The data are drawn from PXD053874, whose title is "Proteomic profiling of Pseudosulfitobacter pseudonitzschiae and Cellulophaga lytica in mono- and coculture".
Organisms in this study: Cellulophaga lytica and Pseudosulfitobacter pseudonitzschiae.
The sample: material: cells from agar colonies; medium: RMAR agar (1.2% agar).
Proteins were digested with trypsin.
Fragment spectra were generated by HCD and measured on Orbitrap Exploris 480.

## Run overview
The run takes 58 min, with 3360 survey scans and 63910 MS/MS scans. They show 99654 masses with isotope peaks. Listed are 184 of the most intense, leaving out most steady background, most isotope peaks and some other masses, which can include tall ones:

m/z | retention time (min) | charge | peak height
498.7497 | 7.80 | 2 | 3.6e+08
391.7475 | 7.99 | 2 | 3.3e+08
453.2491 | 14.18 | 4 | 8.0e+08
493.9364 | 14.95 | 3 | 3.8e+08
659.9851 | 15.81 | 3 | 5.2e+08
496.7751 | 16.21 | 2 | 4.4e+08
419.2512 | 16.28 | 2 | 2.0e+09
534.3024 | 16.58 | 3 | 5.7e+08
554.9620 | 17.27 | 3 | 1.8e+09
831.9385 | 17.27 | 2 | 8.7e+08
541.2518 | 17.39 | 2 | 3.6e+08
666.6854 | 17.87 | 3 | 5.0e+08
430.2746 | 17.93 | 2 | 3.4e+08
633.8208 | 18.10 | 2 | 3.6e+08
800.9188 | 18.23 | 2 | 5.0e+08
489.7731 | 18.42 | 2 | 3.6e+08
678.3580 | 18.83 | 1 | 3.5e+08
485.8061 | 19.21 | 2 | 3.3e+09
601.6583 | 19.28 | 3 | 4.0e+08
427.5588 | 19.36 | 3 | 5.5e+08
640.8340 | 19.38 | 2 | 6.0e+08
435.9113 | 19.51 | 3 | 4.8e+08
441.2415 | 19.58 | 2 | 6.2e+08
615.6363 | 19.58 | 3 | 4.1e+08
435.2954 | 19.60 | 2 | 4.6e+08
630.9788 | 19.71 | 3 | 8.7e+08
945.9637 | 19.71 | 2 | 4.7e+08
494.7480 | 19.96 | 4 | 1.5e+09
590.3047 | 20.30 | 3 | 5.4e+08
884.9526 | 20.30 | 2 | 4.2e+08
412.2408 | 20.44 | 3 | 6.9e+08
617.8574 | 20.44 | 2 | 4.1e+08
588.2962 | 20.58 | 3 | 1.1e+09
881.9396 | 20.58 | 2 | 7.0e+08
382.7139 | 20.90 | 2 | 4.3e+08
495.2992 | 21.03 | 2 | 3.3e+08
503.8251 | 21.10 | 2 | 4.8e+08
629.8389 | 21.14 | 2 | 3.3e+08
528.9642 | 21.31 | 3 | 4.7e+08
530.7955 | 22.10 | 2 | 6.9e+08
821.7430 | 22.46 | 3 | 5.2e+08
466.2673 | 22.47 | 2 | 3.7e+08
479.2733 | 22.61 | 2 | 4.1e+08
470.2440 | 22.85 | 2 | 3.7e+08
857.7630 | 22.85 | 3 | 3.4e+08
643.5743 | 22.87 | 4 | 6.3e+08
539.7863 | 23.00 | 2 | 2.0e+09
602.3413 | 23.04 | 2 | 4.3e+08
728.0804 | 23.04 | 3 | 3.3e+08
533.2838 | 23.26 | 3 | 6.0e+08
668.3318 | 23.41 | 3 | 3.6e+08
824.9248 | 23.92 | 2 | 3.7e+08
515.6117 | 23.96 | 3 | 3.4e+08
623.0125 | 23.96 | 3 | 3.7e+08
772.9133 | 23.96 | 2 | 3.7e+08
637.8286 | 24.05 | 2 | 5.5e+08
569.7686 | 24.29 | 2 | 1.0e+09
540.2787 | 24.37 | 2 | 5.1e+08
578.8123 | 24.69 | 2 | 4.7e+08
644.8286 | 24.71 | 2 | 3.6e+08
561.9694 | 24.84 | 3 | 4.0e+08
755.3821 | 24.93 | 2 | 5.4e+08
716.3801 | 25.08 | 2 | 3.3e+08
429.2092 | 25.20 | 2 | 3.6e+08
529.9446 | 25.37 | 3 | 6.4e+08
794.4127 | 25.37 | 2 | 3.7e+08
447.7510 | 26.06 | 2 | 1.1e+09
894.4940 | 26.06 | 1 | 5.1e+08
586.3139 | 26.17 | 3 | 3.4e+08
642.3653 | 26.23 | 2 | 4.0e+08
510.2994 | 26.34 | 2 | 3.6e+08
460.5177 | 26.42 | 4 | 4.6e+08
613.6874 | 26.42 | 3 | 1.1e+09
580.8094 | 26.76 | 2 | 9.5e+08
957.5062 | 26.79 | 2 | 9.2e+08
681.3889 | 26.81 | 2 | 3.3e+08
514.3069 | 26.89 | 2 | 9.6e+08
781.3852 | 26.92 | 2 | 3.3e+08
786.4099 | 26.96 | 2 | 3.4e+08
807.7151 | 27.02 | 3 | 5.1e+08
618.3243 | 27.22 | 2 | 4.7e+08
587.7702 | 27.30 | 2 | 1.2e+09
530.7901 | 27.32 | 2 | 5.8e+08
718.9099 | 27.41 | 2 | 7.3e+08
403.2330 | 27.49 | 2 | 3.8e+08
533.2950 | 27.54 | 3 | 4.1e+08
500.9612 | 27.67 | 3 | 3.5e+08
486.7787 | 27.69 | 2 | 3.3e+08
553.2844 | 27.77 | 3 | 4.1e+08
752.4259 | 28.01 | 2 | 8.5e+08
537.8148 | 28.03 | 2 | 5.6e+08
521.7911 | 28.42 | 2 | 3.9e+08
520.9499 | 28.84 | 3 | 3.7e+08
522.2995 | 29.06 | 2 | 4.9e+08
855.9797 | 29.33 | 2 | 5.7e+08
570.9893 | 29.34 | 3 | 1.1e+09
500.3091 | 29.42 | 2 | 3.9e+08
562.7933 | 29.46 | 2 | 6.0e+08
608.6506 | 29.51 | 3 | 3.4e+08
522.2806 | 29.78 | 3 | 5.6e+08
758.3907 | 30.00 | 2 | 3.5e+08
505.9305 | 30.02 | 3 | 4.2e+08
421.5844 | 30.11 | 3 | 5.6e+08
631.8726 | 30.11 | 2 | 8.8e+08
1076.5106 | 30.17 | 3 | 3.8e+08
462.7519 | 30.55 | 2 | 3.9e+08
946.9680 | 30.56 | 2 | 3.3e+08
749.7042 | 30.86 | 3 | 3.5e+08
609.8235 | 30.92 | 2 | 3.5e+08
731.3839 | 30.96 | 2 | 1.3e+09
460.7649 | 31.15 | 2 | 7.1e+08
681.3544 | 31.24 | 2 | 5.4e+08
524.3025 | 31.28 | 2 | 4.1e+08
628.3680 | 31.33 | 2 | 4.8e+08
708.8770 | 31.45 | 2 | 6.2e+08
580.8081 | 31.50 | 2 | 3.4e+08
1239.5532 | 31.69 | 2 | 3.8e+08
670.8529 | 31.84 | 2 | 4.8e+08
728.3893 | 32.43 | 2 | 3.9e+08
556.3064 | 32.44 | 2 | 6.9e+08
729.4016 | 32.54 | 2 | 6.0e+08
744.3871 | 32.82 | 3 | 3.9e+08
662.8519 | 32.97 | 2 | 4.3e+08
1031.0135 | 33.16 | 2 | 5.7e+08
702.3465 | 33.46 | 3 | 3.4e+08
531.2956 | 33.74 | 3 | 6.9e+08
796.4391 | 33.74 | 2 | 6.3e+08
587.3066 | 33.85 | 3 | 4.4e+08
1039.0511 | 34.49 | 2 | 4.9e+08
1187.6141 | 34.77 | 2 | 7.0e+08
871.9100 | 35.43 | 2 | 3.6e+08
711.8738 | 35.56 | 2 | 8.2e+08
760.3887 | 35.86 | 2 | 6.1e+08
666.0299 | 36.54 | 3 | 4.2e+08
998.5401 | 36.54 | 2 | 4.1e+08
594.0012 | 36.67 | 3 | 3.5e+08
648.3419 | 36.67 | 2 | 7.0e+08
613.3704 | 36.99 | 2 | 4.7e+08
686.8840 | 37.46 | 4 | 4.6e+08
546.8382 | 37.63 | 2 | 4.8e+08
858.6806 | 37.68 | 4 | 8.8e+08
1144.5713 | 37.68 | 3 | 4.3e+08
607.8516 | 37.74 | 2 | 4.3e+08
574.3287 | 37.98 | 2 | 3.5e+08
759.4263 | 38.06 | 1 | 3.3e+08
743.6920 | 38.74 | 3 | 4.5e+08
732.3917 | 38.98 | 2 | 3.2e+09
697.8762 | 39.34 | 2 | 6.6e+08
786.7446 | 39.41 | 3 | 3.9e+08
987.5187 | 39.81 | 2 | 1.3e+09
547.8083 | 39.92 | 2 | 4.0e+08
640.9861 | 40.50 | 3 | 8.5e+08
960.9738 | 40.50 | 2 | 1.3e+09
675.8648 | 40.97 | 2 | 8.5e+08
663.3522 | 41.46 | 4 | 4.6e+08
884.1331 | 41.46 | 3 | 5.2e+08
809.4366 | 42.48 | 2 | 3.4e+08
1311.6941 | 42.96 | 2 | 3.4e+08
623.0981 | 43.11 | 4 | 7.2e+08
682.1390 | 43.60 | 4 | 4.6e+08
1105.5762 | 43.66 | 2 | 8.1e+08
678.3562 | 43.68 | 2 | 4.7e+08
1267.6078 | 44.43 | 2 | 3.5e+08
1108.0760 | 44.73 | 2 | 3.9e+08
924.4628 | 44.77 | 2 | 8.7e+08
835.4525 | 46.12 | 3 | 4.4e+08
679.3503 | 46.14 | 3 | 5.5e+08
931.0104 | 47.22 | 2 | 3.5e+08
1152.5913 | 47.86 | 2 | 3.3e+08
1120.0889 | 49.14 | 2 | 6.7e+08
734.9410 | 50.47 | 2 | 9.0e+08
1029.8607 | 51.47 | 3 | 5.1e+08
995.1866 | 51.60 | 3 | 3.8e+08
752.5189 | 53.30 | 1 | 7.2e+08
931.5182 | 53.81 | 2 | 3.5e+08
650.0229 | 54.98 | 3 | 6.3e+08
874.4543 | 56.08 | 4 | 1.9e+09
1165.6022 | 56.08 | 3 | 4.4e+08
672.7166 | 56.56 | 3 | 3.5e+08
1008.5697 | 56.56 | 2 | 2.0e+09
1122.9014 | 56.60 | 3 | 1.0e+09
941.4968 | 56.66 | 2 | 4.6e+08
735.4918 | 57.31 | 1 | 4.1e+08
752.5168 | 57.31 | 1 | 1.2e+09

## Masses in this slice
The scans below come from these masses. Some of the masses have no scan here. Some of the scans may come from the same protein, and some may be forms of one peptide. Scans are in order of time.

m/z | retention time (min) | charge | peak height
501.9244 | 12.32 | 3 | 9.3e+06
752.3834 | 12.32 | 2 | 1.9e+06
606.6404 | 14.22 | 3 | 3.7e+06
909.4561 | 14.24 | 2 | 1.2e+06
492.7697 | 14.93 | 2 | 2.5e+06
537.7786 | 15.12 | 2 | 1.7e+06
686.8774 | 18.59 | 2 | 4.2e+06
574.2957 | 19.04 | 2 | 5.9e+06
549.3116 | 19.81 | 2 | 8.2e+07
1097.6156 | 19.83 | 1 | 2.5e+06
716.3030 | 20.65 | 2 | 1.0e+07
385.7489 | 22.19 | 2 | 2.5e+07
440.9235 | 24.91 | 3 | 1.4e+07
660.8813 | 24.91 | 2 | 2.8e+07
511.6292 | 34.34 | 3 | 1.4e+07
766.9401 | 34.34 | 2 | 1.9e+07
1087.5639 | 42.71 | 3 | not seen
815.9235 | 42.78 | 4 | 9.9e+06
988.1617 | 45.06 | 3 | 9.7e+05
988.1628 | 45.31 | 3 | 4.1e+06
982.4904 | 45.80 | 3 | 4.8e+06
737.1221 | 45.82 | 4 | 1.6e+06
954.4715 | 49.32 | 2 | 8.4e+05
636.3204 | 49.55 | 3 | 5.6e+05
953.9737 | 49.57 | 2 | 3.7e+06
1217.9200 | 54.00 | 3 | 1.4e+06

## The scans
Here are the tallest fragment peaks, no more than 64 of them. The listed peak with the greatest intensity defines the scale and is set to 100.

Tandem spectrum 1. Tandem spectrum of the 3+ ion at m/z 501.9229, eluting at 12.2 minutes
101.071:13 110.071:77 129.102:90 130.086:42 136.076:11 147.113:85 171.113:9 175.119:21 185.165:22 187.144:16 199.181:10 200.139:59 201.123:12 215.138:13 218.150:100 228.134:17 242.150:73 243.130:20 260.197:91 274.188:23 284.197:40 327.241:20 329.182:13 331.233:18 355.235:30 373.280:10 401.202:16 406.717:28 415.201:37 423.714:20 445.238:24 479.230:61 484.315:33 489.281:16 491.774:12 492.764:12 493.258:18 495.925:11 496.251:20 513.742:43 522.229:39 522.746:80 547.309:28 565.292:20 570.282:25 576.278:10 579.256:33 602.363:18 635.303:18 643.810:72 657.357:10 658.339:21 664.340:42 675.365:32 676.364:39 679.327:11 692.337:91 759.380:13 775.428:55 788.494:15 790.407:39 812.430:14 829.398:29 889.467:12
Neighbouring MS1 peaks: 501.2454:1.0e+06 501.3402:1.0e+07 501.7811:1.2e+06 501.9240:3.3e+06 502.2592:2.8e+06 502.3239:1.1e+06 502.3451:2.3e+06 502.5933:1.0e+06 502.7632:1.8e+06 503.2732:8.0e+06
First choice: RYSDGLHQSIEAK
Chance of being right: 99%
Other possibilities: -
Ion assignments: immonium Q at 101.071, immonium H at 110.071, y1-H2O at 129.102, y1-NH3 at 130.086, immonium Y at 136.076, y1 at 147.113, int GL at 171.113, y2-H2O at 200.139, y2-NH3 at 201.123, y2 at 218.150, y3-H2O at 329.182, int SIEA at 401.202, y7++ at 406.717, b7++ at 415.201, b8++ at 479.230, y9++ at 491.774, p-H2O+++ at 495.925, p-NH3+++ at 496.251, b9-H2O++ at 513.742, b4 at 522.229, b9++ at 522.746, y5 at 547.309, b10-H2O++ at 570.282, b5 at 579.256, b11-NH3++ at 635.303, b11++ at 643.810, y6-H2O at 657.357, y6-NH3 at 658.339, a6 at 664.340, y6 at 675.365, b12++ at 679.327, b6 at 692.337, y7 at 812.430, b7 at 829.398

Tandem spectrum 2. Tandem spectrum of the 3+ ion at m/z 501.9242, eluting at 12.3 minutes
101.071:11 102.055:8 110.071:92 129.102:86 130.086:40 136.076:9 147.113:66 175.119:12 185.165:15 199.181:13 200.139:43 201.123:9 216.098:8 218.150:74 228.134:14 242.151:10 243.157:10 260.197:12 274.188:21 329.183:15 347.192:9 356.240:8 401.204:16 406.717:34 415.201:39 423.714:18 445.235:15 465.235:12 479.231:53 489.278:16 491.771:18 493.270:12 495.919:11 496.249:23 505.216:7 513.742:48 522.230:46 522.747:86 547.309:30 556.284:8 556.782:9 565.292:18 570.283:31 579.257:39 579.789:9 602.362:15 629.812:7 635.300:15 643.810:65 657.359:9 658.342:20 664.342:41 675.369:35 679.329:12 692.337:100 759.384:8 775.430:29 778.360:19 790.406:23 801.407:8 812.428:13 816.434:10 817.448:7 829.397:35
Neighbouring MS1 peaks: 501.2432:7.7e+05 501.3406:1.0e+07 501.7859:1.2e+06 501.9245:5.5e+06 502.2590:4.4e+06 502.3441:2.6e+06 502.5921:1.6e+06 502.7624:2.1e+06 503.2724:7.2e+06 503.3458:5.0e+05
The same precursor as scan 1 and at about the same time. Recurring here: that scan's b12++, y1, y2, y5, y6, y7, y7++ and y9++.
First choice: RYSDGLHQSIEAK
Chance of being right: 99%
Other possibilities: -
Ion assignments: immonium Q at 101.071, immonium E at 102.055, immonium H at 110.071, y1-H2O at 129.102, y1-NH3 at 130.086, immonium Y at 136.076, y1 at 147.113, y2-H2O at 200.139, y2-NH3 at 201.123, int QS at 216.098, y2 at 218.150, y3-H2O at 329.183, y3 at 347.192, int SIEA at 401.204, y7++ at 406.717, b7++ at 415.201, b8++ at 479.231, y9++ at 491.771, p-H2O+++ at 495.919, p-NH3+++ at 496.249, b9-H2O++ at 513.742, b4 at 522.230, b9++ at 522.747, y5 at 547.309, b10-H2O++ at 570.283, b5 at 579.257, b11-NH3++ at 635.300, b11++ at 643.810, y6-H2O at 657.359, y6-NH3 at 658.342, a6 at 664.342, y6 at 675.369, b12++ at 679.329, b6 at 692.337, y7 at 812.428, b7 at 829.397

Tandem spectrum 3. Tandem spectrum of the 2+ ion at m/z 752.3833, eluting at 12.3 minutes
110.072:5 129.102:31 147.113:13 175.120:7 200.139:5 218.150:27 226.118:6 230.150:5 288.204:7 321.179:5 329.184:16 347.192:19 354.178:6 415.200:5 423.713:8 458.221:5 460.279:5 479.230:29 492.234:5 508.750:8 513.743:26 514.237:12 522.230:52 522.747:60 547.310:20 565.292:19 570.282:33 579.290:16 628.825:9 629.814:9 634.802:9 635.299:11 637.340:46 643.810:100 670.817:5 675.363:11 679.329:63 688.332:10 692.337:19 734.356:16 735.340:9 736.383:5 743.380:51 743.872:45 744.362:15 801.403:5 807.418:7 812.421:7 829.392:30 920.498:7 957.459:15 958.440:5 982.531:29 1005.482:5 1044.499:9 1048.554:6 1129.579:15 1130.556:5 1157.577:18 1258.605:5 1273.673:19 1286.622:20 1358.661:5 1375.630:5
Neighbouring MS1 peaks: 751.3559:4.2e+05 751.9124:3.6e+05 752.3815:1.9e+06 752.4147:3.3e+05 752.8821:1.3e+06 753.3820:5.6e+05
Same neutral mass as scan 2, at another charge and at about the same time. Shared peaks include scan 2's b11++, b12++, y1, y2, y3, y5, y6 and y7.
First choice: RYSDGLHQSIEAK
Chance of being right: 99%
Other possibilities: -
Ion assignments: immonium H at 110.072, y1-H2O at 129.102, y1 at 147.113, y2-H2O at 200.139, y2 at 218.150, y3-H2O at 329.184, y3 at 347.192, b7++ at 415.200, int QSIE at 458.221, y4 at 460.279, b8++ at 479.230, b9-H2O++ at 513.743, b9-NH3++ at 514.237, b4 at 522.230, b9++ at 522.747, y5 at 547.310, b10-H2O++ at 570.282, b10++ at 579.290, b11-H2O++ at 634.802, b11-NH3++ at 635.299, b11++ at 643.810, b12-NH3++ at 670.817, y6 at 675.363, b12++ at 679.329, b6 at 692.337, p-H2O++ at 743.380, p-NH3++ at 743.872, a7 at 801.403, y7 at 812.421, b7 at 829.392, b8 at 957.459, y9 at 982.531, b9 at 1044.499, a10 at 1129.579, b10 at 1157.577, b11 at 1286.622
Likely interfering peptide: TKPQQLASNTISSK [z=2] - b2 at 230.150, y3 at 321.179, y7 at 736.383, y8 at 807.418, y12 at 1273.673

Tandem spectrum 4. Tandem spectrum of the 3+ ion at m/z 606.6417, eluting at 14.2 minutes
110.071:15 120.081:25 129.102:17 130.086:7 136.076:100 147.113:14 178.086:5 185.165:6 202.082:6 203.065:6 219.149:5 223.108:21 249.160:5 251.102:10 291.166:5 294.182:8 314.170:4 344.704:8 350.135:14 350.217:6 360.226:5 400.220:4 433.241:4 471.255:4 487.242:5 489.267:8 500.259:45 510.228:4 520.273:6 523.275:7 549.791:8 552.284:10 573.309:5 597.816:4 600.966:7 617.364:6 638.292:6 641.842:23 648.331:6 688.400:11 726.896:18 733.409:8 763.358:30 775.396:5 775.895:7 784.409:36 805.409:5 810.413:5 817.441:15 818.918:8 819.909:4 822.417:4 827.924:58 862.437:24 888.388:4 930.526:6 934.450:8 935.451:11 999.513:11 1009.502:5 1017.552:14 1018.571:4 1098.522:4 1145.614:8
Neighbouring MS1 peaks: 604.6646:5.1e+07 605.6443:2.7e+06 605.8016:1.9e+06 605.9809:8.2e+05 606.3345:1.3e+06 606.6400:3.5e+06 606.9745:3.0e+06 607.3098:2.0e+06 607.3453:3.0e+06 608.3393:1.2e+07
First choice: YSDGLHQSIEAKENVK
Chance of being right: 99%
Other possibilities: -
Ion assignments: immonium H at 110.071, y1-H2O at 129.102, y1-NH3 at 130.086, immonium Y at 136.076, y1 at 147.113, int SD at 203.065, a2 at 223.108, b2 at 251.102, int IEA at 314.170, y6++ at 344.704, y3 at 360.226, y7-H2O++ at 400.220, y4-H2O at 471.255, y4 at 489.267, y14+++ at 523.275, y15+++ at 552.284, y10++ at 573.309, p-NH3+++ at 600.966, y5 at 617.364, y11++ at 641.842, y6 at 688.400, y13++ at 726.896, y14-H2O++ at 775.396, y14-NH3++ at 775.895, y14++ at 784.409, y7 at 817.441, y15-H2O++ at 818.918, y15++ at 827.924, b8 at 888.388, y8 at 930.526, y9 at 1017.552, y10 at 1145.614
Likely interfering peptide: IVHETLEVSGK [z=2] - y3 at 291.166, b3 at 350.217, y7 at 733.409, y9 at 999.513

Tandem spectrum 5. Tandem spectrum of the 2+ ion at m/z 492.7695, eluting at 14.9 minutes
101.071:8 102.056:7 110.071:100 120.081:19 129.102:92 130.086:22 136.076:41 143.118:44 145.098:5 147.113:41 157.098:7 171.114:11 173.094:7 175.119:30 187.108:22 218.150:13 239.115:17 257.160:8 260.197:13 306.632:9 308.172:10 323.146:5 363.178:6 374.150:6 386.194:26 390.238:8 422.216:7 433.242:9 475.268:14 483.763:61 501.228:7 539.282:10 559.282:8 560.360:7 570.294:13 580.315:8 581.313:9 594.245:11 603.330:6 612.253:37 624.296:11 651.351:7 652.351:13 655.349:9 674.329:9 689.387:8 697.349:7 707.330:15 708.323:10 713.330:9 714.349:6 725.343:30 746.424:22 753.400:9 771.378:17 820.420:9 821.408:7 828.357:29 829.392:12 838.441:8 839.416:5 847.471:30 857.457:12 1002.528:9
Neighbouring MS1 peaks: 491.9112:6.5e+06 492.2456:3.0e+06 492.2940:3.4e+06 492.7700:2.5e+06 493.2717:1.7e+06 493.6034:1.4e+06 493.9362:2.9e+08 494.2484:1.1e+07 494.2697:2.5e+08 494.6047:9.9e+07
First choice: HTMNQLLK
Chance of being right: 98%
Other possibilities: -
Ion assignments: immonium Q at 101.071, immonium H at 110.071, y1-H2O at 129.102, y1-NH3 at 130.086, y1 at 147.113, b2 at 239.115, y2 at 260.197, b5++ at 306.632, b6++ at 363.178, int MNQ at 374.150, p-H2O++ at 483.763, b5-H2O at 594.245, b5 at 612.253, a6 at 697.349, b6-H2O at 707.330, b6 at 725.343, y6 at 746.424, b7-H2O at 820.420, y7 at 847.471

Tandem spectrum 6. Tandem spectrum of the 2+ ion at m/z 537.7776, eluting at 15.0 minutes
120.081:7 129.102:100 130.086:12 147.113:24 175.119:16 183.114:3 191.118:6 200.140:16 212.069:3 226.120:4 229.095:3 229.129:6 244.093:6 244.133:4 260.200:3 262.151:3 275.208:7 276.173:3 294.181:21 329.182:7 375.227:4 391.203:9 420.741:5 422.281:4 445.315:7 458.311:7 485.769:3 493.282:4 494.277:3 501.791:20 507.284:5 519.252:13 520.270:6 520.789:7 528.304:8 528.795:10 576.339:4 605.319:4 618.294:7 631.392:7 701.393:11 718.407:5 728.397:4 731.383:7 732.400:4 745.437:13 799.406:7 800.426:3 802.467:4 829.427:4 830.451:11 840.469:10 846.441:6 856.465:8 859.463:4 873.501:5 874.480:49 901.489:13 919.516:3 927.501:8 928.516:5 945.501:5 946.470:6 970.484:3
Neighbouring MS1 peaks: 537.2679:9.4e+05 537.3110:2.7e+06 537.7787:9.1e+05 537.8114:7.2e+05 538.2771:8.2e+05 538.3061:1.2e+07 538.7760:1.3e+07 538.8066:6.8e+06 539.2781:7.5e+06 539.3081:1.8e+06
First choice: NNQIELTDK
Chance of being right: 65%
Other possibilities: -
Ion assignments: y1-H2O at 129.102, y1-NH3 at 130.086, y1 at 147.113, b2-NH3 at 212.069, b2 at 229.095, y2-H2O at 244.133, y5 at 605.319, y6 at 718.407, y7-NH3 at 829.427, y7 at 846.441

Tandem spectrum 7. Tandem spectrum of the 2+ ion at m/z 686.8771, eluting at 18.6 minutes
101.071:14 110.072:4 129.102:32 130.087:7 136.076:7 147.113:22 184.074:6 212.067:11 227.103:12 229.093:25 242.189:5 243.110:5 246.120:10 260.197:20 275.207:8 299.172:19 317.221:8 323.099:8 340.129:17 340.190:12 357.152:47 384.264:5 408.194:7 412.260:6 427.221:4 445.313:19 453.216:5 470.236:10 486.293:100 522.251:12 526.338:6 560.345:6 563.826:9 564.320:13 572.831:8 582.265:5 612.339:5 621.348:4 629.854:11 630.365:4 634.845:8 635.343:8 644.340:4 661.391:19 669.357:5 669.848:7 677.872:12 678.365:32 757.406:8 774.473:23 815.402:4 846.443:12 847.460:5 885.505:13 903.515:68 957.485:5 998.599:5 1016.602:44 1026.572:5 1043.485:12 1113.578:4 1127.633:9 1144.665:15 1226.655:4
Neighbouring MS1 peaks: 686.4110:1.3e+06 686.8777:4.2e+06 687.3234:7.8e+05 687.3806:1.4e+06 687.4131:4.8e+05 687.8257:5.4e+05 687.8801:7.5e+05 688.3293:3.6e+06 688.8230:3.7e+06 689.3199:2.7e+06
First choice: NNQIELTDKGIK
Chance of being right: 99%
Other possibilities: -
Ion assignments: immonium Q at 101.071, y1-H2O at 129.102, y1-NH3 at 130.087, y1 at 147.113, b2-NH3 at 212.067, b2 at 229.093, int NQ at 243.110, y2 at 260.197, y3 at 317.221, b3-NH3 at 340.129, b3 at 357.152, y4 at 445.313, b4 at 470.236, y5 at 560.345, y10-H2O++ at 563.826, y10-NH3++ at 564.320, y10++ at 572.831, y11-NH3++ at 621.348, y11++ at 629.854, y6 at 661.391, p-H2O++ at 677.872, p-NH3++ at 678.365, y7 at 774.473, y8-H2O at 885.505, y8 at 903.515, y9-H2O at 998.599, y9 at 1016.602, y10-NH3 at 1127.633, y10 at 1144.665

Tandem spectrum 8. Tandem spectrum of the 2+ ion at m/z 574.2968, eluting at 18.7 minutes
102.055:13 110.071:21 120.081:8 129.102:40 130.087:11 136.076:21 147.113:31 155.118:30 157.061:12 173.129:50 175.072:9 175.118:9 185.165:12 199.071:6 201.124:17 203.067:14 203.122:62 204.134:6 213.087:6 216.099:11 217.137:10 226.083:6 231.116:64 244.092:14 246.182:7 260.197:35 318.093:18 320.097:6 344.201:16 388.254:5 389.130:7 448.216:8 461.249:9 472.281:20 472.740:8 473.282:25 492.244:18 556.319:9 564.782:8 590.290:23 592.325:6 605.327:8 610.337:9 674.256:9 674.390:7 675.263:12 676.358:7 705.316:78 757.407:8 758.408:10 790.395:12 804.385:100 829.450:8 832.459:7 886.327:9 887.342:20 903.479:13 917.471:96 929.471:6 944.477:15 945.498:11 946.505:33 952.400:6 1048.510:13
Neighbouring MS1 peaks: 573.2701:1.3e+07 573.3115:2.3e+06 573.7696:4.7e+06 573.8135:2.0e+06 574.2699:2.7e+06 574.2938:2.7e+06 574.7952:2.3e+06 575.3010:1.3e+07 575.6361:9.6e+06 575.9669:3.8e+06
First choice: VMIVDEQTGR
Chance of being right: 99%
Other possibilities: -
Ion assignments: immonium E at 102.055, y1 at 175.118, a2 at 203.122, b2 at 231.116, b3 at 344.201, y4 at 461.249, y5 at 590.290, y6 at 705.316, y7 at 804.385, y8 at 917.471, y9 at 1048.510

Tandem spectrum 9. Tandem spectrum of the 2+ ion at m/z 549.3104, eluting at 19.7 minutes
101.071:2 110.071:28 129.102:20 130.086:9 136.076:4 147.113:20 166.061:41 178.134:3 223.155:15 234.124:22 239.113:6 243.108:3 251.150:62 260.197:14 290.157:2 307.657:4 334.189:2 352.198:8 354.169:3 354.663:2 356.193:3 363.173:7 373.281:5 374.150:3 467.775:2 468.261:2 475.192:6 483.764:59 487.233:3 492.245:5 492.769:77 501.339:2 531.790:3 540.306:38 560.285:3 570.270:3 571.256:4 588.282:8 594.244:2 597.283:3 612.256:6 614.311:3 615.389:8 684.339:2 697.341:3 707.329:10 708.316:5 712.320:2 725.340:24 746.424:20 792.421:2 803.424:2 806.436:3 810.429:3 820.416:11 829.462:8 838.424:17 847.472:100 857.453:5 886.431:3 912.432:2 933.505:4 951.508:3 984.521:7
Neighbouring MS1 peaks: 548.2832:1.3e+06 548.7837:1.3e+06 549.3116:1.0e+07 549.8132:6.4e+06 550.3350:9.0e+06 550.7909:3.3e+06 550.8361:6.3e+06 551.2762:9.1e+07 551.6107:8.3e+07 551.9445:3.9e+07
Against scan 5, this peptide measures about 113.08 Da heavier. Shared peaks include that scan's y1, y2, y6 and y7. Moved by the same mass, divided by the ion's charge: scan 5's b2 to 352.198 (b3 here), b5 to 725.340 (b6 here), b5++ to 363.173 (b6++ here), b6 to 838.424 (b7 here).
First choice: IHTMNQLLK
Chance of being right: 99%
Other possibilities: -
Ion assignments: immonium Q at 101.071, immonium H at 110.071, y1-H2O at 129.102, y1-NH3 at 130.086, y1 at 147.113, a2 at 223.155, int HT at 239.113, int NQ at 243.108, b2 at 251.150, y2 at 260.197, b3-H2O at 334.189, b3 at 352.198, b6-H2O++ at 354.169, b6-NH3++ at 354.663, int NQL at 356.193, b6++ at 363.173, y3 at 373.281, int MNQ at 374.150, y8-H2O++ at 483.764, int MNQL at 487.233, y8++ at 492.769, y4 at 501.339, p-H2O++ at 540.306, b5 at 597.283, a6 at 697.341, b6-H2O at 707.329, b6-NH3 at 708.316, b6 at 725.340, y6 at 746.424, a7 at 810.429, b7-H2O at 820.416, y7-H2O at 829.462, b7 at 838.424, y7 at 847.472, b8-H2O at 933.505, b8 at 951.508, y8 at 984.521

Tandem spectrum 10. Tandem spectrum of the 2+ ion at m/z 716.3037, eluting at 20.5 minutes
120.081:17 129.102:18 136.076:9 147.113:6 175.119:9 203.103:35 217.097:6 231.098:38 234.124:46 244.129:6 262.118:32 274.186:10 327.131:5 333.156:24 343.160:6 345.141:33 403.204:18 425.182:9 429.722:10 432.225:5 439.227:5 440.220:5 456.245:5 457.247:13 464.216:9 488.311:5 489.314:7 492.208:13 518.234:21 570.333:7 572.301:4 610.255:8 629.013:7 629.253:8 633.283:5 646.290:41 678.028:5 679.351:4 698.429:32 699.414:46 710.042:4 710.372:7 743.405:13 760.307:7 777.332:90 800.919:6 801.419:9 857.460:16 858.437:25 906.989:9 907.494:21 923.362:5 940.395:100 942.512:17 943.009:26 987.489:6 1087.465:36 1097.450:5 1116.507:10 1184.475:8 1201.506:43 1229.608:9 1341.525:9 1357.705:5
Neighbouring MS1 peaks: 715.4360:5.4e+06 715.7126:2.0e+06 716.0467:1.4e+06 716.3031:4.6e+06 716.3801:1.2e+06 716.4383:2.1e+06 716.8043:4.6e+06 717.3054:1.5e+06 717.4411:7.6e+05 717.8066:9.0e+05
First choice: TENFYMQDNNR
Chance of being right: 99%
Other possibilities: -
Ion assignments: immonium F at 120.081, immonium Y at 136.076, y1 at 175.119, a2 at 203.103, b2 at 231.098, int NF-CO at 234.124, int NF at 262.118, b3-H2O at 327.131, b3 at 345.141, y3 at 403.204, int NFY at 425.182, a4 at 464.216, b4 at 492.208, y4 at 518.234, y5 at 646.290, y6-NH3 at 760.307, y6 at 777.332, y7-NH3 at 923.362, y7 at 940.395, y8 at 1087.465, y9-NH3 at 1184.475, y9 at 1201.506

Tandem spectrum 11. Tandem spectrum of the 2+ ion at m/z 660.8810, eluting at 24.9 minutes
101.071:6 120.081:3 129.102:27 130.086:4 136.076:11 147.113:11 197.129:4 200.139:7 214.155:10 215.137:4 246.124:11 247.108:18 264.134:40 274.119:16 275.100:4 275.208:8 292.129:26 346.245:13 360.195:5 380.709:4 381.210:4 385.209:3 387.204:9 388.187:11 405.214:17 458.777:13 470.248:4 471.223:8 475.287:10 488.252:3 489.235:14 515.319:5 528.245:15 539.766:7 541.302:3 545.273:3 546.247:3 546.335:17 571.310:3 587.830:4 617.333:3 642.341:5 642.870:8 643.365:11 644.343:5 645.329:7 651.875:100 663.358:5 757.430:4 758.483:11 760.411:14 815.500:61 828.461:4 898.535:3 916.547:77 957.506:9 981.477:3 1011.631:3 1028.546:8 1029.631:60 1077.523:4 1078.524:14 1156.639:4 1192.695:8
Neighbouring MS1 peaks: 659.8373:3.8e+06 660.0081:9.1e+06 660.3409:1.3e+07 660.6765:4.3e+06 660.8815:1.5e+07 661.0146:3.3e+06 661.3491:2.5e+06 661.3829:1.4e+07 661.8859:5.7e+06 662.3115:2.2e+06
First choice: QYLTGVLAEAKK
Chance of being right: 99%
Other possibilities: -
Ion assignments: a1 at 101.071, y1-H2O at 129.102, y1-NH3 at 130.086, immonium Y at 136.076, y1 at 147.113, int AK at 200.139, a2 at 264.134, b2-H2O at 274.119, b2-NH3 at 275.100, y2 at 275.208, b2 at 292.129, y3 at 346.245, int LAEA at 385.209, b3-H2O at 387.204, b3-NH3 at 388.187, b3 at 405.214, y9++ at 458.777, y4 at 475.287, b4-H2O at 488.252, b4-NH3 at 489.235, y10++ at 515.319, b5-H2O at 545.273, b11++ at 587.830, b6-H2O at 644.343, b6-NH3 at 645.329, p-H2O++ at 651.875, b7-H2O at 757.430, y7 at 758.483, y8 at 815.500, b8-H2O at 828.461, y9-H2O at 898.535, y9 at 916.547, b9-H2O at 957.506, b10-H2O at 1028.546, y10 at 1029.631, b11-H2O at 1156.639, y11 at 1192.695

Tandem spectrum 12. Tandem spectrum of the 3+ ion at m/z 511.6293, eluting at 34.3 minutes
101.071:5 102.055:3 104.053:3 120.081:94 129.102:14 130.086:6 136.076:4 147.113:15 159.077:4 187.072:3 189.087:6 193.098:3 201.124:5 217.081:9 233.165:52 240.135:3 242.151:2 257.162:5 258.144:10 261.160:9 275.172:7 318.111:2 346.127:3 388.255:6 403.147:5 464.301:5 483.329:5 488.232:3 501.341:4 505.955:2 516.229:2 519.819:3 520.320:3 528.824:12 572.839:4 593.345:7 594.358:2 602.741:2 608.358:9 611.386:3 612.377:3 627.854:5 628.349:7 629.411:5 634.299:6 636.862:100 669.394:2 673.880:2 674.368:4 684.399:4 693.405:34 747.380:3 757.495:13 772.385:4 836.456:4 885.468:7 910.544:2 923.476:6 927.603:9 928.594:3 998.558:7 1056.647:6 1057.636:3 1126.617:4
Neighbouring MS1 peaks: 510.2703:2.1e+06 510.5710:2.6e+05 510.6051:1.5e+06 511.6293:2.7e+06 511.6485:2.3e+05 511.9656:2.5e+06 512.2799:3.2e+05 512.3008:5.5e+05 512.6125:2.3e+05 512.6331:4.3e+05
First choice: FLSEEGIKQLLQK
Chance of being right: 99%
Other possibilities: -
Ion assignments: immonium Q at 101.071, immonium E at 102.055, immonium F at 120.081, y1-H2O at 129.102, y1-NH3 at 130.086, y1 at 147.113, int EG-CO at 159.077, int EG at 187.072, int SE-CO at 189.087, int LS at 201.124, int SE at 217.081, a2 at 233.165, int QL at 242.151, y2-H2O at 257.162, y2-NH3 at 258.144, b2 at 261.160, y2 at 275.172, int SEE at 346.127, y3 at 388.255, int SEEG at 403.147, y8++ at 464.301, y4-H2O at 483.329, y4 at 501.341, p-NH3+++ at 505.955, y9-H2O++ at 519.819, y9-H2O++ 13C at 520.320, y9++ at 528.824, y10++ at 593.345, y5-NH3 at 612.377, y11-H2O++ at 627.854, y11-NH3++ at 628.349, y11++ at 636.862, y12-H2O++ at 684.399, y12++ at 693.405, y6 at 757.495, y8 at 927.603, y9 at 1056.647

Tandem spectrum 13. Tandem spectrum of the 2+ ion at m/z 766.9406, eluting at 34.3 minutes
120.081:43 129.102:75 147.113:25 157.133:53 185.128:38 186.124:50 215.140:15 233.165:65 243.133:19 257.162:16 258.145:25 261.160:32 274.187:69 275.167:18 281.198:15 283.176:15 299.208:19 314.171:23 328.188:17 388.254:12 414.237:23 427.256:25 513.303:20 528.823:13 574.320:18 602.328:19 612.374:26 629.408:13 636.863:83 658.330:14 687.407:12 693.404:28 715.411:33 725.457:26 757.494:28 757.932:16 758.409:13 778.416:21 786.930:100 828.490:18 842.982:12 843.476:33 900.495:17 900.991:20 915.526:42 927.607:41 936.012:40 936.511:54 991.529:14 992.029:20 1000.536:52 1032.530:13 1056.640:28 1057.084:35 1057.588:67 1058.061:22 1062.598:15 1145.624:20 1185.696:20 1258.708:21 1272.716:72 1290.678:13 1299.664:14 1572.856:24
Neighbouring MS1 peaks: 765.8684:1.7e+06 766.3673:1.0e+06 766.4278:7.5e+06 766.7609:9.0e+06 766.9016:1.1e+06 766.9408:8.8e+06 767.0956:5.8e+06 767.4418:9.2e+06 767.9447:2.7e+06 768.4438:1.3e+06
Same neutral mass as scan 12, in a different charge state and at about the same time. The peaks in common include that scan's y2, y3, y6, y8, y9, y9++, y11++ and y12++.
First choice: FLSEEGIKQLLQK
Chance of being right: 99%
Other possibilities: -
Ion assignments: immonium F at 120.081, y1-H2O at 129.102, y1 at 147.113, a2 at 233.165, y2-H2O at 257.162, y2-NH3 at 258.145, b2 at 261.160, y2 at 275.167, y3 at 388.254, y9++ at 528.823, y5-NH3 at 612.374, y5 at 629.408, y11++ at 636.863, y12++ at 693.404, y6 at 757.494, p-H2O++ at 757.932, y8 at 927.607, b9 at 1032.530, y9 at 1056.640, b10 at 1145.624, y10 at 1185.696, b11 at 1258.708, y11 at 1272.716
Likely interfering peptide: GKIDVVIPGKNNFSILNVDVR [z=3] - b2 at 186.124, y2 at 274.187, b3 at 299.208, b4 at 414.237, b5 at 513.303, y5 at 602.328, y6 at 715.411, b7 at 725.457, y7 at 828.490, y8 at 915.526, y9 at 1062.598, y11 at 1290.678, y14 at 1572.856

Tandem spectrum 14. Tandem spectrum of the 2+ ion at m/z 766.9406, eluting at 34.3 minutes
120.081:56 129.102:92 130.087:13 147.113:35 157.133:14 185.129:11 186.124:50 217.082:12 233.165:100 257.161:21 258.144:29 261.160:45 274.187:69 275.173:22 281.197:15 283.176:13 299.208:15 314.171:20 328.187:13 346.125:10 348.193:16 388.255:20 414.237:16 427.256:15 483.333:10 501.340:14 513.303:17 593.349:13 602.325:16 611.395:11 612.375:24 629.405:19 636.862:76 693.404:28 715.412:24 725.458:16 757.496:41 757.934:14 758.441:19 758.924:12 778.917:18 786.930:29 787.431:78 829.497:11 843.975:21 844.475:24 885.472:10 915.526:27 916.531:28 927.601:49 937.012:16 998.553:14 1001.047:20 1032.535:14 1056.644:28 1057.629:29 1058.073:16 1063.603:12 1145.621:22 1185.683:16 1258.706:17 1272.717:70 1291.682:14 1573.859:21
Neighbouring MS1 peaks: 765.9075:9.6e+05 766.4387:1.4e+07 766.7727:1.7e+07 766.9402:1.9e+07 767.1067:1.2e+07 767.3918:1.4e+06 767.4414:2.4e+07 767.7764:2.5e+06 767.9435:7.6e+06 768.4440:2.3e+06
Same precursor as scan 13 and at about the same time. Recurring here: that scan's y5, y6, y8, y9, y10, y11, y11++ and y12++.
First choice: FLSEEGIKQLLQK
Chance of being right: 99%
Other possibilities: -
Ion assignments: immonium F at 120.081, y1-H2O at 129.102, y1-NH3 at 130.087, y1 at 147.113, int SE at 217.082, a2 at 233.165, y2-H2O at 257.161, y2-NH3 at 258.144, b2 at 261.160, y2 at 275.173, int SEE at 346.125, b3 at 348.193, y3 at 388.255, y4-H2O at 483.333, y4 at 501.340, y10++ at 593.349, y5-NH3 at 612.375, y5 at 629.405, y11++ at 636.862, y12++ at 693.404, y6 at 757.496, p-H2O++ at 757.934, p-H2O++ 13C at 758.441, y8 at 927.601, b9 at 1032.535, y9 at 1056.644, b10 at 1145.621, y10 at 1185.683, b11 at 1258.706, y11 at 1272.717
Likely interfering peptide: GKIDVVIPGKNNFSILNVDVR [z=3] - b2 at 186.124, y2 at 274.187, b3 at 299.208, b4 at 414.237, b5 at 513.303, y5 at 602.325, y6 at 715.412, b7 at 725.458, y8 at 915.526

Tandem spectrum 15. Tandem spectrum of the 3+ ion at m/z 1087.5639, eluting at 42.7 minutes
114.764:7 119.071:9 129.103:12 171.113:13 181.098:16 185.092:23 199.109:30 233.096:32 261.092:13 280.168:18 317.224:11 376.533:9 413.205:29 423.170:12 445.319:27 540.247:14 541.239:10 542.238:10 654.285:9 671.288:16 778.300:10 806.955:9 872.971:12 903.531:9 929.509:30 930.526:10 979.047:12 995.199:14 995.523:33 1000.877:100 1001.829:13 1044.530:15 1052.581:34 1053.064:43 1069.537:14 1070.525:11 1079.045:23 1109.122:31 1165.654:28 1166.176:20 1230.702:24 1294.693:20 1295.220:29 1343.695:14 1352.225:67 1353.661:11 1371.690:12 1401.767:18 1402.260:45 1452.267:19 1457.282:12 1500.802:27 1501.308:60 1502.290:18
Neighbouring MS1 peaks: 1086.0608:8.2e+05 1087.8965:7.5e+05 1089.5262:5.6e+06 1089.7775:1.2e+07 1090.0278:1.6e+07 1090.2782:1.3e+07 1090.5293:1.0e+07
Against scan 7, the neutral mass is about 1887.93 Da heavier. Recurring here: scan 7's y3, y4 and y8.
First choice: EMPTVDEELLFVIDEKNNQIELTDKGIK
Chance of being right: 99%
Other possibilities: -
Ion assignments: y1-H2O at 129.103, a2 at 233.096, b2 at 261.092, y3 at 317.224, int PTVD at 413.205, y4 at 445.319, b5-H2O at 540.247, y14-NH3++ at 806.955, y15++ at 872.971, y8 at 903.531, y16++ at 929.509, y17++ at 979.047, y26+++ at 1000.877, y18++ at 1052.581, y19++ at 1109.122, y20++ at 1165.654, y22++ at 1294.693, y23-NH3++ at 1343.695, y23++ at 1352.225, y24++ at 1401.767, y24++ 13C at 1402.260, y25++ at 1452.267, y26++ at 1500.802, y26++ 13C at 1501.308

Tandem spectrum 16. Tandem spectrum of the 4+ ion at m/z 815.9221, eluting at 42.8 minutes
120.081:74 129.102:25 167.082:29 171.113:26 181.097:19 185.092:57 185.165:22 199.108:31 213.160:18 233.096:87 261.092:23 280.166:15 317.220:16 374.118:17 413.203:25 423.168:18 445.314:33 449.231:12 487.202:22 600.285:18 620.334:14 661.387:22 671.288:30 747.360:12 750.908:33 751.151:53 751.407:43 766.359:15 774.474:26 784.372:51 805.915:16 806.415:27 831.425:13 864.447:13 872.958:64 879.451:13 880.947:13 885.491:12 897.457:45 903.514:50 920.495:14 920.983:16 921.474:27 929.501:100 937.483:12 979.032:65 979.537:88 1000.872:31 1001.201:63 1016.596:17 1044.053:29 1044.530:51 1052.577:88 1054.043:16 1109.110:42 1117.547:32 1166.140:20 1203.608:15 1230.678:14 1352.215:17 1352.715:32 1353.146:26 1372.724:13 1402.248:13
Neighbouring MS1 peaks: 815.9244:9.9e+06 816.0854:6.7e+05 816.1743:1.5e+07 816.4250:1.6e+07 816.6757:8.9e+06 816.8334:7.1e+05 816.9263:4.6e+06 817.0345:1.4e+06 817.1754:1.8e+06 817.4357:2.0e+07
The same neutral mass as scan 15, in a different charge state and at about the same time. Recurring here: scan 15's y8, y15++, y16++, y17++, y18++, y19++, y23++ and y26+++.
First choice: EMPTVDEELLFVIDEKNNQIELTDKGIK
Chance of being right: 99%
Other possibilities: -
Ion assignments: immonium F at 120.081, y1-H2O at 129.102, int GI at 171.113, int PT-H2O at 181.097, int VI-CO at 185.165, int PT at 199.108, int VI at 213.160, a2 at 233.096, b2 at 261.092, y3 at 317.220, int DEE at 374.118, int PTVD at 413.203, y4 at 445.314, int DEEL at 487.202, y6 at 661.387, int PTVDEE at 671.288, y13++ at 750.908, y13++ 13C at 751.407, y7 at 774.474, y15-NH3++ at 864.447, y15++ at 872.958, y8-H2O at 885.491, y8 at 903.514, y16-H2O++ at 920.495, y16-NH3++ at 920.983, y16++ at 929.501, y17++ at 979.032, y17++ 13C at 979.537, y26+++ at 1000.872, y26+++ 13C at 1001.201, y9 at 1016.596, y18-NH3++ at 1044.053, y27+++ at 1044.530, y18++ at 1052.577, y19++ at 1109.110, y23++ at 1352.215, y23++ 13C at 1352.715, y12 at 1372.724

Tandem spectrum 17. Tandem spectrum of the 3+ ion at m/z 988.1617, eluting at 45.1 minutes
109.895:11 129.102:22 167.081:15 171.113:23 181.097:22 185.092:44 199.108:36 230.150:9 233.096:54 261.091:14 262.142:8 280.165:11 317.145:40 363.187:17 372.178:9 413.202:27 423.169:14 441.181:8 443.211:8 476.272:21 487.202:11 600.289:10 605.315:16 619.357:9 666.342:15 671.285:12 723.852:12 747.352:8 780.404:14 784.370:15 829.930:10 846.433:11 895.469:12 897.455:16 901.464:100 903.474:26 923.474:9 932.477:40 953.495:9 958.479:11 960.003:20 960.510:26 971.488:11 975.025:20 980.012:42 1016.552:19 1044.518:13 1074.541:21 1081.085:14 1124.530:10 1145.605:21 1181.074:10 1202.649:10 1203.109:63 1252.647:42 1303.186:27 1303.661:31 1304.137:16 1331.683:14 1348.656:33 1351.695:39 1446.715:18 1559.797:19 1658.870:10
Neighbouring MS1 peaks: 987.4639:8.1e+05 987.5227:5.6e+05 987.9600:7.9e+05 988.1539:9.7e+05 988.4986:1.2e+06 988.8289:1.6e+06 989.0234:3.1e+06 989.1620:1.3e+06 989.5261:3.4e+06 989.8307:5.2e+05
Relative to scan 16, the neutral mass is about 298.20 Da lighter. Recurring here: scan 16's b2. Moved by the same mass, divided by the ion's charge: that scan's y6 to 363.187 (y3 here), y7 to 476.272 (y4 here), y8 to 605.315 (y5 here), y12 to 1074.541 (y9 here), y15++ to 723.852 (y12++ here).
First choice: EMPTVDEELLFVIDEKNNQIELTDK
Chance of being right: 99%
Other possibilities: -
Ion assignments: y1-H2O at 129.102, int PT-CO at 171.113, int PT-H2O at 181.097, int PT at 199.108, a2 at 233.096, b2 at 261.091, y2 at 262.142, y3 at 363.187, int EEL at 372.178, int PTVD at 413.202, b4-H2O at 441.181, y4 at 476.272, int DEEL at 487.202, y5 at 605.315, y11++ at 666.342, int PTVDEE at 671.285, y12++ at 723.852, y13++ at 780.404, y14++ at 829.930, y23+++ at 901.464, y15++ at 903.474, y16++ at 960.003, y8 at 960.510, y17++ at 1016.552, y9 at 1074.541, y18++ at 1081.085, y19++ at 1145.605, y10 at 1202.649, y20++ at 1203.109, y21++ at 1252.647, y22++ at 1303.186, y11 at 1331.683, y23++ at 1351.695, y12 at 1446.715, y13 at 1559.797, y14 at 1658.870

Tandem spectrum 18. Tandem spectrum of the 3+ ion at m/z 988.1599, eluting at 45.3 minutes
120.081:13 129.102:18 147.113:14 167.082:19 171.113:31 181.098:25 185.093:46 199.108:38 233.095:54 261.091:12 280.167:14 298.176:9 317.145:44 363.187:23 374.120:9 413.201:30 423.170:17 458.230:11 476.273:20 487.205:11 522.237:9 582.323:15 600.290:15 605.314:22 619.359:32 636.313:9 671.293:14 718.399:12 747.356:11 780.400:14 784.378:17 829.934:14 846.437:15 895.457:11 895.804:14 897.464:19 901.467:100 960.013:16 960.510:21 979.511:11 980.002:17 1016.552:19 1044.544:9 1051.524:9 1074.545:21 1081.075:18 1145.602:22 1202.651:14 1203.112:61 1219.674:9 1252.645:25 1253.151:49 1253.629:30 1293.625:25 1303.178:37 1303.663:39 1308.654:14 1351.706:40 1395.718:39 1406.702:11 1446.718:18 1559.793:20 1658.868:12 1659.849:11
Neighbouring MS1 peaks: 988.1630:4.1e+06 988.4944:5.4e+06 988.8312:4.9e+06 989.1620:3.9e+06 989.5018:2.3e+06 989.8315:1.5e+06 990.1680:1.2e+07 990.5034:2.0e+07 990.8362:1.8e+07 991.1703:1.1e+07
The same precursor as scan 17 and at about the same time. The peaks in common include that scan's y17++, y18++, y19++, y20++, y21++, y22++, y23++ and y23+++.
First choice: EMPTVDEELLFVIDEKNNQIELTDK
Chance of being right: 99%
Other possibilities: -
Ion assignments: immonium F at 120.081, y1-H2O at 129.102, y1 at 147.113, a2 at 233.095, b2 at 261.091, int PTV-H2O at 280.167, int PTV at 298.176, y3 at 363.187, int DEE at 374.120, int PTVD at 413.201, y4 at 476.273, int DEEL at 487.205, y5 at 605.314, int PTVDEE at 671.293, y6 at 718.399, y13++ at 780.400, y14++ at 829.934, y23+++ at 901.467, y16++ at 960.013, y8 at 960.510, y17++ at 1016.552, y9 at 1074.545, y18++ at 1081.075, y19++ at 1145.602, y10 at 1202.651, y20++ at 1203.112, y21++ at 1252.645, y21++ 13C at 1253.151, y22++ at 1303.178, y23++ at 1351.706, y12 at 1446.718, y13 at 1559.793, y14 at 1658.868

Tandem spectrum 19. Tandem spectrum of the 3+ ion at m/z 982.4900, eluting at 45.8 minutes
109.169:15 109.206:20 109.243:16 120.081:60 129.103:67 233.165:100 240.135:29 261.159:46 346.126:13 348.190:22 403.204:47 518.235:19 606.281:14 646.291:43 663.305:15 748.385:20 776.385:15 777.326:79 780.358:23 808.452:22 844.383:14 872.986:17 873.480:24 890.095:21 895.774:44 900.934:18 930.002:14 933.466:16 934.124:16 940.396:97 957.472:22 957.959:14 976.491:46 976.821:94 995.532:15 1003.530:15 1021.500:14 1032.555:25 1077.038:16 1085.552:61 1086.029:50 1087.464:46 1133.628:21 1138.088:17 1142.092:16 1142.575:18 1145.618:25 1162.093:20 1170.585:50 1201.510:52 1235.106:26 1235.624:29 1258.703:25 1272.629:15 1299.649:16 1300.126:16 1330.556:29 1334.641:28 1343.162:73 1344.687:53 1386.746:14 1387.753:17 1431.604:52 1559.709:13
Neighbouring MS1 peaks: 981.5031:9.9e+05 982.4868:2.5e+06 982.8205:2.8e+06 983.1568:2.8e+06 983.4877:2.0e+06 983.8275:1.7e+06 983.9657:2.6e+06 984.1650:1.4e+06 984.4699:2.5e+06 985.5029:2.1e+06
Compared with scan 13, this peptide measures about 1412.58 Da heavier. Shared peaks include scan 13's b2, b10 and b11. Moved by the same mass, divided by the ion's charge: that scan's y1 to 1559.709 (y12 here), y9++ to 1235.106 (y20++ here), y11++ to 1343.162 (y22++ here).
First choice: FLSEEGIKQLLQKTENFYMQDNNR
Chance of being right: 99%
Other possibilities: -
Ion assignments: immonium F at 120.081, a2 at 233.165, b2 at 261.159, int SEE at 346.126, b3 at 348.190, y3 at 403.204, y4 at 518.235, b5 at 606.281, y5 at 646.291, b6 at 663.305, b7 at 776.385, y6 at 777.326, y12++ at 780.358, b14++ at 808.452, y13++ at 844.383, b15++ at 872.986, b15++ 13C at 873.480, y22+++ at 895.774, y14++ at 900.934, b16++ at 930.002, y23+++ at 933.466, y7 at 940.396, y15++ at 957.472, p-H2O+++ at 976.491, p-NH3+++ at 976.821, b17++ at 1003.530, y16++ at 1021.500, b9 at 1032.555, y17-NH3++ at 1077.038, y17++ at 1085.552, y8 at 1087.464, y18++ at 1142.092, b10 at 1145.618, y19-NH3++ at 1162.093, y19++ at 1170.585, y9 at 1201.510, y20++ at 1235.106, b11 at 1258.703, y21++ at 1299.649, y10 at 1330.556, y22-NH3++ at 1334.641, y22++ at 1343.162, b12 at 1386.746, b12 13C at 1387.753, y11 at 1431.604, y12 at 1559.709

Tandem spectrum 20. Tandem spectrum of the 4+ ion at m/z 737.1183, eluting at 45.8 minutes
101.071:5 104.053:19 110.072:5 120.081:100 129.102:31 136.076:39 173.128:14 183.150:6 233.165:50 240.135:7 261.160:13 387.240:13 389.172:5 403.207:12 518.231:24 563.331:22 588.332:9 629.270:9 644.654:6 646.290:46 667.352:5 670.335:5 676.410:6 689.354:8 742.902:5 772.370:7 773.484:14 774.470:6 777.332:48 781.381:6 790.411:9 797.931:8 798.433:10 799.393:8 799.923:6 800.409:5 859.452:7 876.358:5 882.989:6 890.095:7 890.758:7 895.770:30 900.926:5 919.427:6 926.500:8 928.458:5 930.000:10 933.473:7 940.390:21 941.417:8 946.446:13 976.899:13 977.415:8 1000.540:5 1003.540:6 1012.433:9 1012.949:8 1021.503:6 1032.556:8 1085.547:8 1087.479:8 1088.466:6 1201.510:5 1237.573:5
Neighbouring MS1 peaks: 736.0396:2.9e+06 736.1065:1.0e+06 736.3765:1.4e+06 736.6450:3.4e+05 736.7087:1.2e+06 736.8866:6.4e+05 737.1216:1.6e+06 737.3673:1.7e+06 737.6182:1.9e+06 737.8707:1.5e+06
The same neutral mass as scan 19, at another charge and at about the same time. The peaks in common include that scan's y7, y8, y9, y14++, y16++, y17++, y22+++ and y23+++.
First choice: FLSEEGIKQLLQKTENFYMQDNNR
Chance of being right: 99%
Other possibilities: -
Ion assignments: immonium Q at 101.071, immonium M at 104.053, immonium F at 120.081, immonium Y at 136.076, a2 at 233.165, b2 at 261.160, y6++ at 389.172, y3 at 403.207, y4 at 518.231, y5-NH3 at 629.270, y5 at 646.290, y6 at 777.332, y22+++ at 895.770, y14++ at 900.926, b16++ at 930.000, y23+++ at 933.473, y7 at 940.390, b17++ at 1003.540, y16++ at 1021.503, b9 at 1032.556, y17++ at 1085.547, y8 at 1087.479, y9 at 1201.510

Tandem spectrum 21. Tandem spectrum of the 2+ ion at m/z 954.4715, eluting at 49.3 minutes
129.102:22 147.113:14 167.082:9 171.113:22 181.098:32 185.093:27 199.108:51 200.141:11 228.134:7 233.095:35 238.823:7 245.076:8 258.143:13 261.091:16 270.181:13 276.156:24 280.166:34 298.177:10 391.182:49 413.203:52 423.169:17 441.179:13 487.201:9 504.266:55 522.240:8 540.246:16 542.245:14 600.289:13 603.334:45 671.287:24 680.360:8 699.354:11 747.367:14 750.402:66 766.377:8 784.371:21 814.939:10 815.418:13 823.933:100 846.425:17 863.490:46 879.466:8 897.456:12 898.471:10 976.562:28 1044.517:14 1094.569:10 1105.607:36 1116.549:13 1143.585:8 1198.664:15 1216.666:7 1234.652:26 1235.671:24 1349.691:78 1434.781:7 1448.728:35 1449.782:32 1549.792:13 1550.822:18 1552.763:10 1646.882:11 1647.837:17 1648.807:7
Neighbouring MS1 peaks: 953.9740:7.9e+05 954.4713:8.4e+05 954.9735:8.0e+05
First choice: EMPTVDEELLFVIDEK with an M+1 precursor
Chance of being right: 99%
Other possibilities: -
Ion assignments: y1-H2O at 129.102, y1 at 147.113, int PT-CO at 171.113, int PT-H2O at 181.098, int PT at 199.108, a2 at 233.095, int DE at 245.076, y2-H2O at 258.143, b2 at 261.091, y2 at 276.156, int PTV-H2O at 280.166, int PTV at 298.177, y3 at 391.182, int PTVD at 413.203, b4-H2O at 441.179, int DEEL at 487.201, y4 at 504.266, b5-H2O at 540.246, int PTVDE at 542.245, y5 at 603.334, int PTVDEE at 671.287, y6 at 750.402, y14-H2O++ at 814.939, y14-NH3++ at 815.418, y14++ at 823.933, y7 at 863.490, y8 at 976.562, y9 at 1105.607, y10-H2O at 1216.666, y10 at 1234.652, y11 at 1349.691, y12 at 1448.728, y13 at 1549.792, y14 at 1646.882

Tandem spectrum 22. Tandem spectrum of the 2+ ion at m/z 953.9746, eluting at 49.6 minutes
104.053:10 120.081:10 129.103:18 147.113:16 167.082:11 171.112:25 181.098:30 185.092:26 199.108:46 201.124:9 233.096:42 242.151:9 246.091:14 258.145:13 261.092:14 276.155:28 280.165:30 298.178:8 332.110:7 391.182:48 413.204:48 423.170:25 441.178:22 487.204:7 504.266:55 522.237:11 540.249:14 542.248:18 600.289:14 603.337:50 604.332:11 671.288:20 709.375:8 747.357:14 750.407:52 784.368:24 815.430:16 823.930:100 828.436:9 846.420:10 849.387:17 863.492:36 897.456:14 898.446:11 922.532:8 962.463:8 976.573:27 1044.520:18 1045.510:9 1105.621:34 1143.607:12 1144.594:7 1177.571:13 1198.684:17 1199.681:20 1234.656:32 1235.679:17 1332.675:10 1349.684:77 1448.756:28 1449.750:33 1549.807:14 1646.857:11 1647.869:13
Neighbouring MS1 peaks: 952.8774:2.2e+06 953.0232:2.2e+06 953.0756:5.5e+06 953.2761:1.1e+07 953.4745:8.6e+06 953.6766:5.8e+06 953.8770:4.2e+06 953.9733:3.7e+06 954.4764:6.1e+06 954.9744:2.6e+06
Relative to scan 18, this peptide measures about 1055.52 Da lighter. The peaks in common include that scan's b2 and y1. Shifted by that mass, divided by the ion's charge: that scan's y13 to 504.266 (y4 here), y14 to 603.337 (y5 here), y23++ to 823.930 (y14++ here).
First choice: EMPTVDEELLFVIDEK
Chance of being right: 99%
Other possibilities: -
Ion assignments: immonium M at 104.053, immonium F at 120.081, y1-H2O at 129.103, y1 at 147.113, int PT-CO at 171.112, int PT-H2O at 181.098, int PT at 199.108, int TV at 201.124, a2 at 233.096, y2-H2O at 258.145, b2 at 261.092, y2 at 276.155, int PTV-H2O at 280.165, int PTV at 298.178, y3 at 391.182, int PTVD at 413.204, b4-H2O at 441.178, int DEEL at 487.204, y4 at 504.266, b5-H2O at 540.249, int PTVDE at 542.248, y5 at 603.337, int PTVDEE at 671.288, y6 at 750.407, y14-NH3++ at 815.430, y14++ at 823.930, y7 at 863.492, y8 at 976.573, y9 at 1105.621, y10 at 1234.656, y11-NH3 at 1332.675, y11 at 1349.684, y12 at 1448.756, y12 13C at 1449.750, y13 at 1549.807, y14 at 1646.857, y14 13C at 1647.869

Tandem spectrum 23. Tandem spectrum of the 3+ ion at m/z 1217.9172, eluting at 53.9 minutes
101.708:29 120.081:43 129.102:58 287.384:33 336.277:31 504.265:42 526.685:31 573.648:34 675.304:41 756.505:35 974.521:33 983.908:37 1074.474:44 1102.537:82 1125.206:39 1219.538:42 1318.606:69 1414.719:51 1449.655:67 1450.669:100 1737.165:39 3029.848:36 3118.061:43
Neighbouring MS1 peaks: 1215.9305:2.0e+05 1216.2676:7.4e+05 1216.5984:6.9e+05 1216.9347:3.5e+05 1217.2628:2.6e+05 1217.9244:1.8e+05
First choice: HISGDVDSNFFVMPDIGYEIAQIENQNLDIEK with an M+1 precursor
Chance of being right: 60%
Other possibilities: -
Ion assignments: immonium F at 120.081, y1-H2O at 129.102, y4 at 504.265, int PDIGYE at 675.304, y9 at 1102.537, b11 at 1219.538, b12 at 1318.606, y12 at 1414.719, b13 at 1449.655, b13 13C at 1450.669

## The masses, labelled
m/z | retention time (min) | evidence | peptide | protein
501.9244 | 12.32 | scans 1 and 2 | RYSDGLHQSIEAK | secA
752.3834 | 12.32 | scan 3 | RYSDGLHQSIEAK | secA
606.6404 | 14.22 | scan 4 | YSDGLHQSIEAKENVK | secA
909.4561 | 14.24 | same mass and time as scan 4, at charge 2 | YSDGLHQSIEAKENVK | secA
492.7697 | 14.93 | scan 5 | HTMNQLLK | secA
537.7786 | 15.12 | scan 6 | NNQIELTDK (uncertain) | secA, if the peptide is right
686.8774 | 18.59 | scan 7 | NNQIELTDKGIK | secA
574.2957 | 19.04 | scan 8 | VMIVDEQTGR | secA
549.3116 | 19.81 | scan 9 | IHTMNQLLK | secA
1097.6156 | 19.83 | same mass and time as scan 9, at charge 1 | IHTMNQLLK | secA
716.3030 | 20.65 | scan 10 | TENFYMQDNNR | secA
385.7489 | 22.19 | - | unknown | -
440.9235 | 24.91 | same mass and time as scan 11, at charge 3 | QYLTGVLAEAKK | secA
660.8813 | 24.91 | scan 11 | QYLTGVLAEAKK | secA
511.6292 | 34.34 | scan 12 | FLSEEGIKQLLQK | secA
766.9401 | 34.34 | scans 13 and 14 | FLSEEGIKQLLQK | secA
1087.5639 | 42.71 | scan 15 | EMPTVDEELLFVIDEKNNQIELTDKGIK | secA
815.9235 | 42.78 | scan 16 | EMPTVDEELLFVIDEKNNQIELTDKGIK | secA
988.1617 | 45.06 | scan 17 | EMPTVDEELLFVIDEKNNQIELTDK | secA
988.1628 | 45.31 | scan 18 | EMPTVDEELLFVIDEKNNQIELTDK | secA
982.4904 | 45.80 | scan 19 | FLSEEGIKQLLQKTENFYMQDNNR | secA
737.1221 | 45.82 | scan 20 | FLSEEGIKQLLQKTENFYMQDNNR | secA
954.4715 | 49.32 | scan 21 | EMPTVDEELLFVIDEK with an M+1 precursor | secA
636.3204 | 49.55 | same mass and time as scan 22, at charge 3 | EMPTVDEELLFVIDEK | secA
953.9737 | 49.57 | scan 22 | EMPTVDEELLFVIDEK | secA
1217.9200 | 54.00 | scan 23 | HISGDVDSNFFVMPDIGYEIAQIENQNLDIEK with an M+1 precursor (uncertain) | secA, if the peptide is right

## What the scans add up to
- Scans 1, 2, 3, 4, 5, 7, 8, 9, 10, 11, 12, 13, 14, 15, 16, 17, 18, 19, 20, 21 and 22: 13 peptides of Protein translocase subunit SecA (secA, F0RFD6). These scans cover residues 344-355, 385-436, 487-495, 513-522 and 528-544 of its 1120 residues. Scans 6 and 23 may belong here too.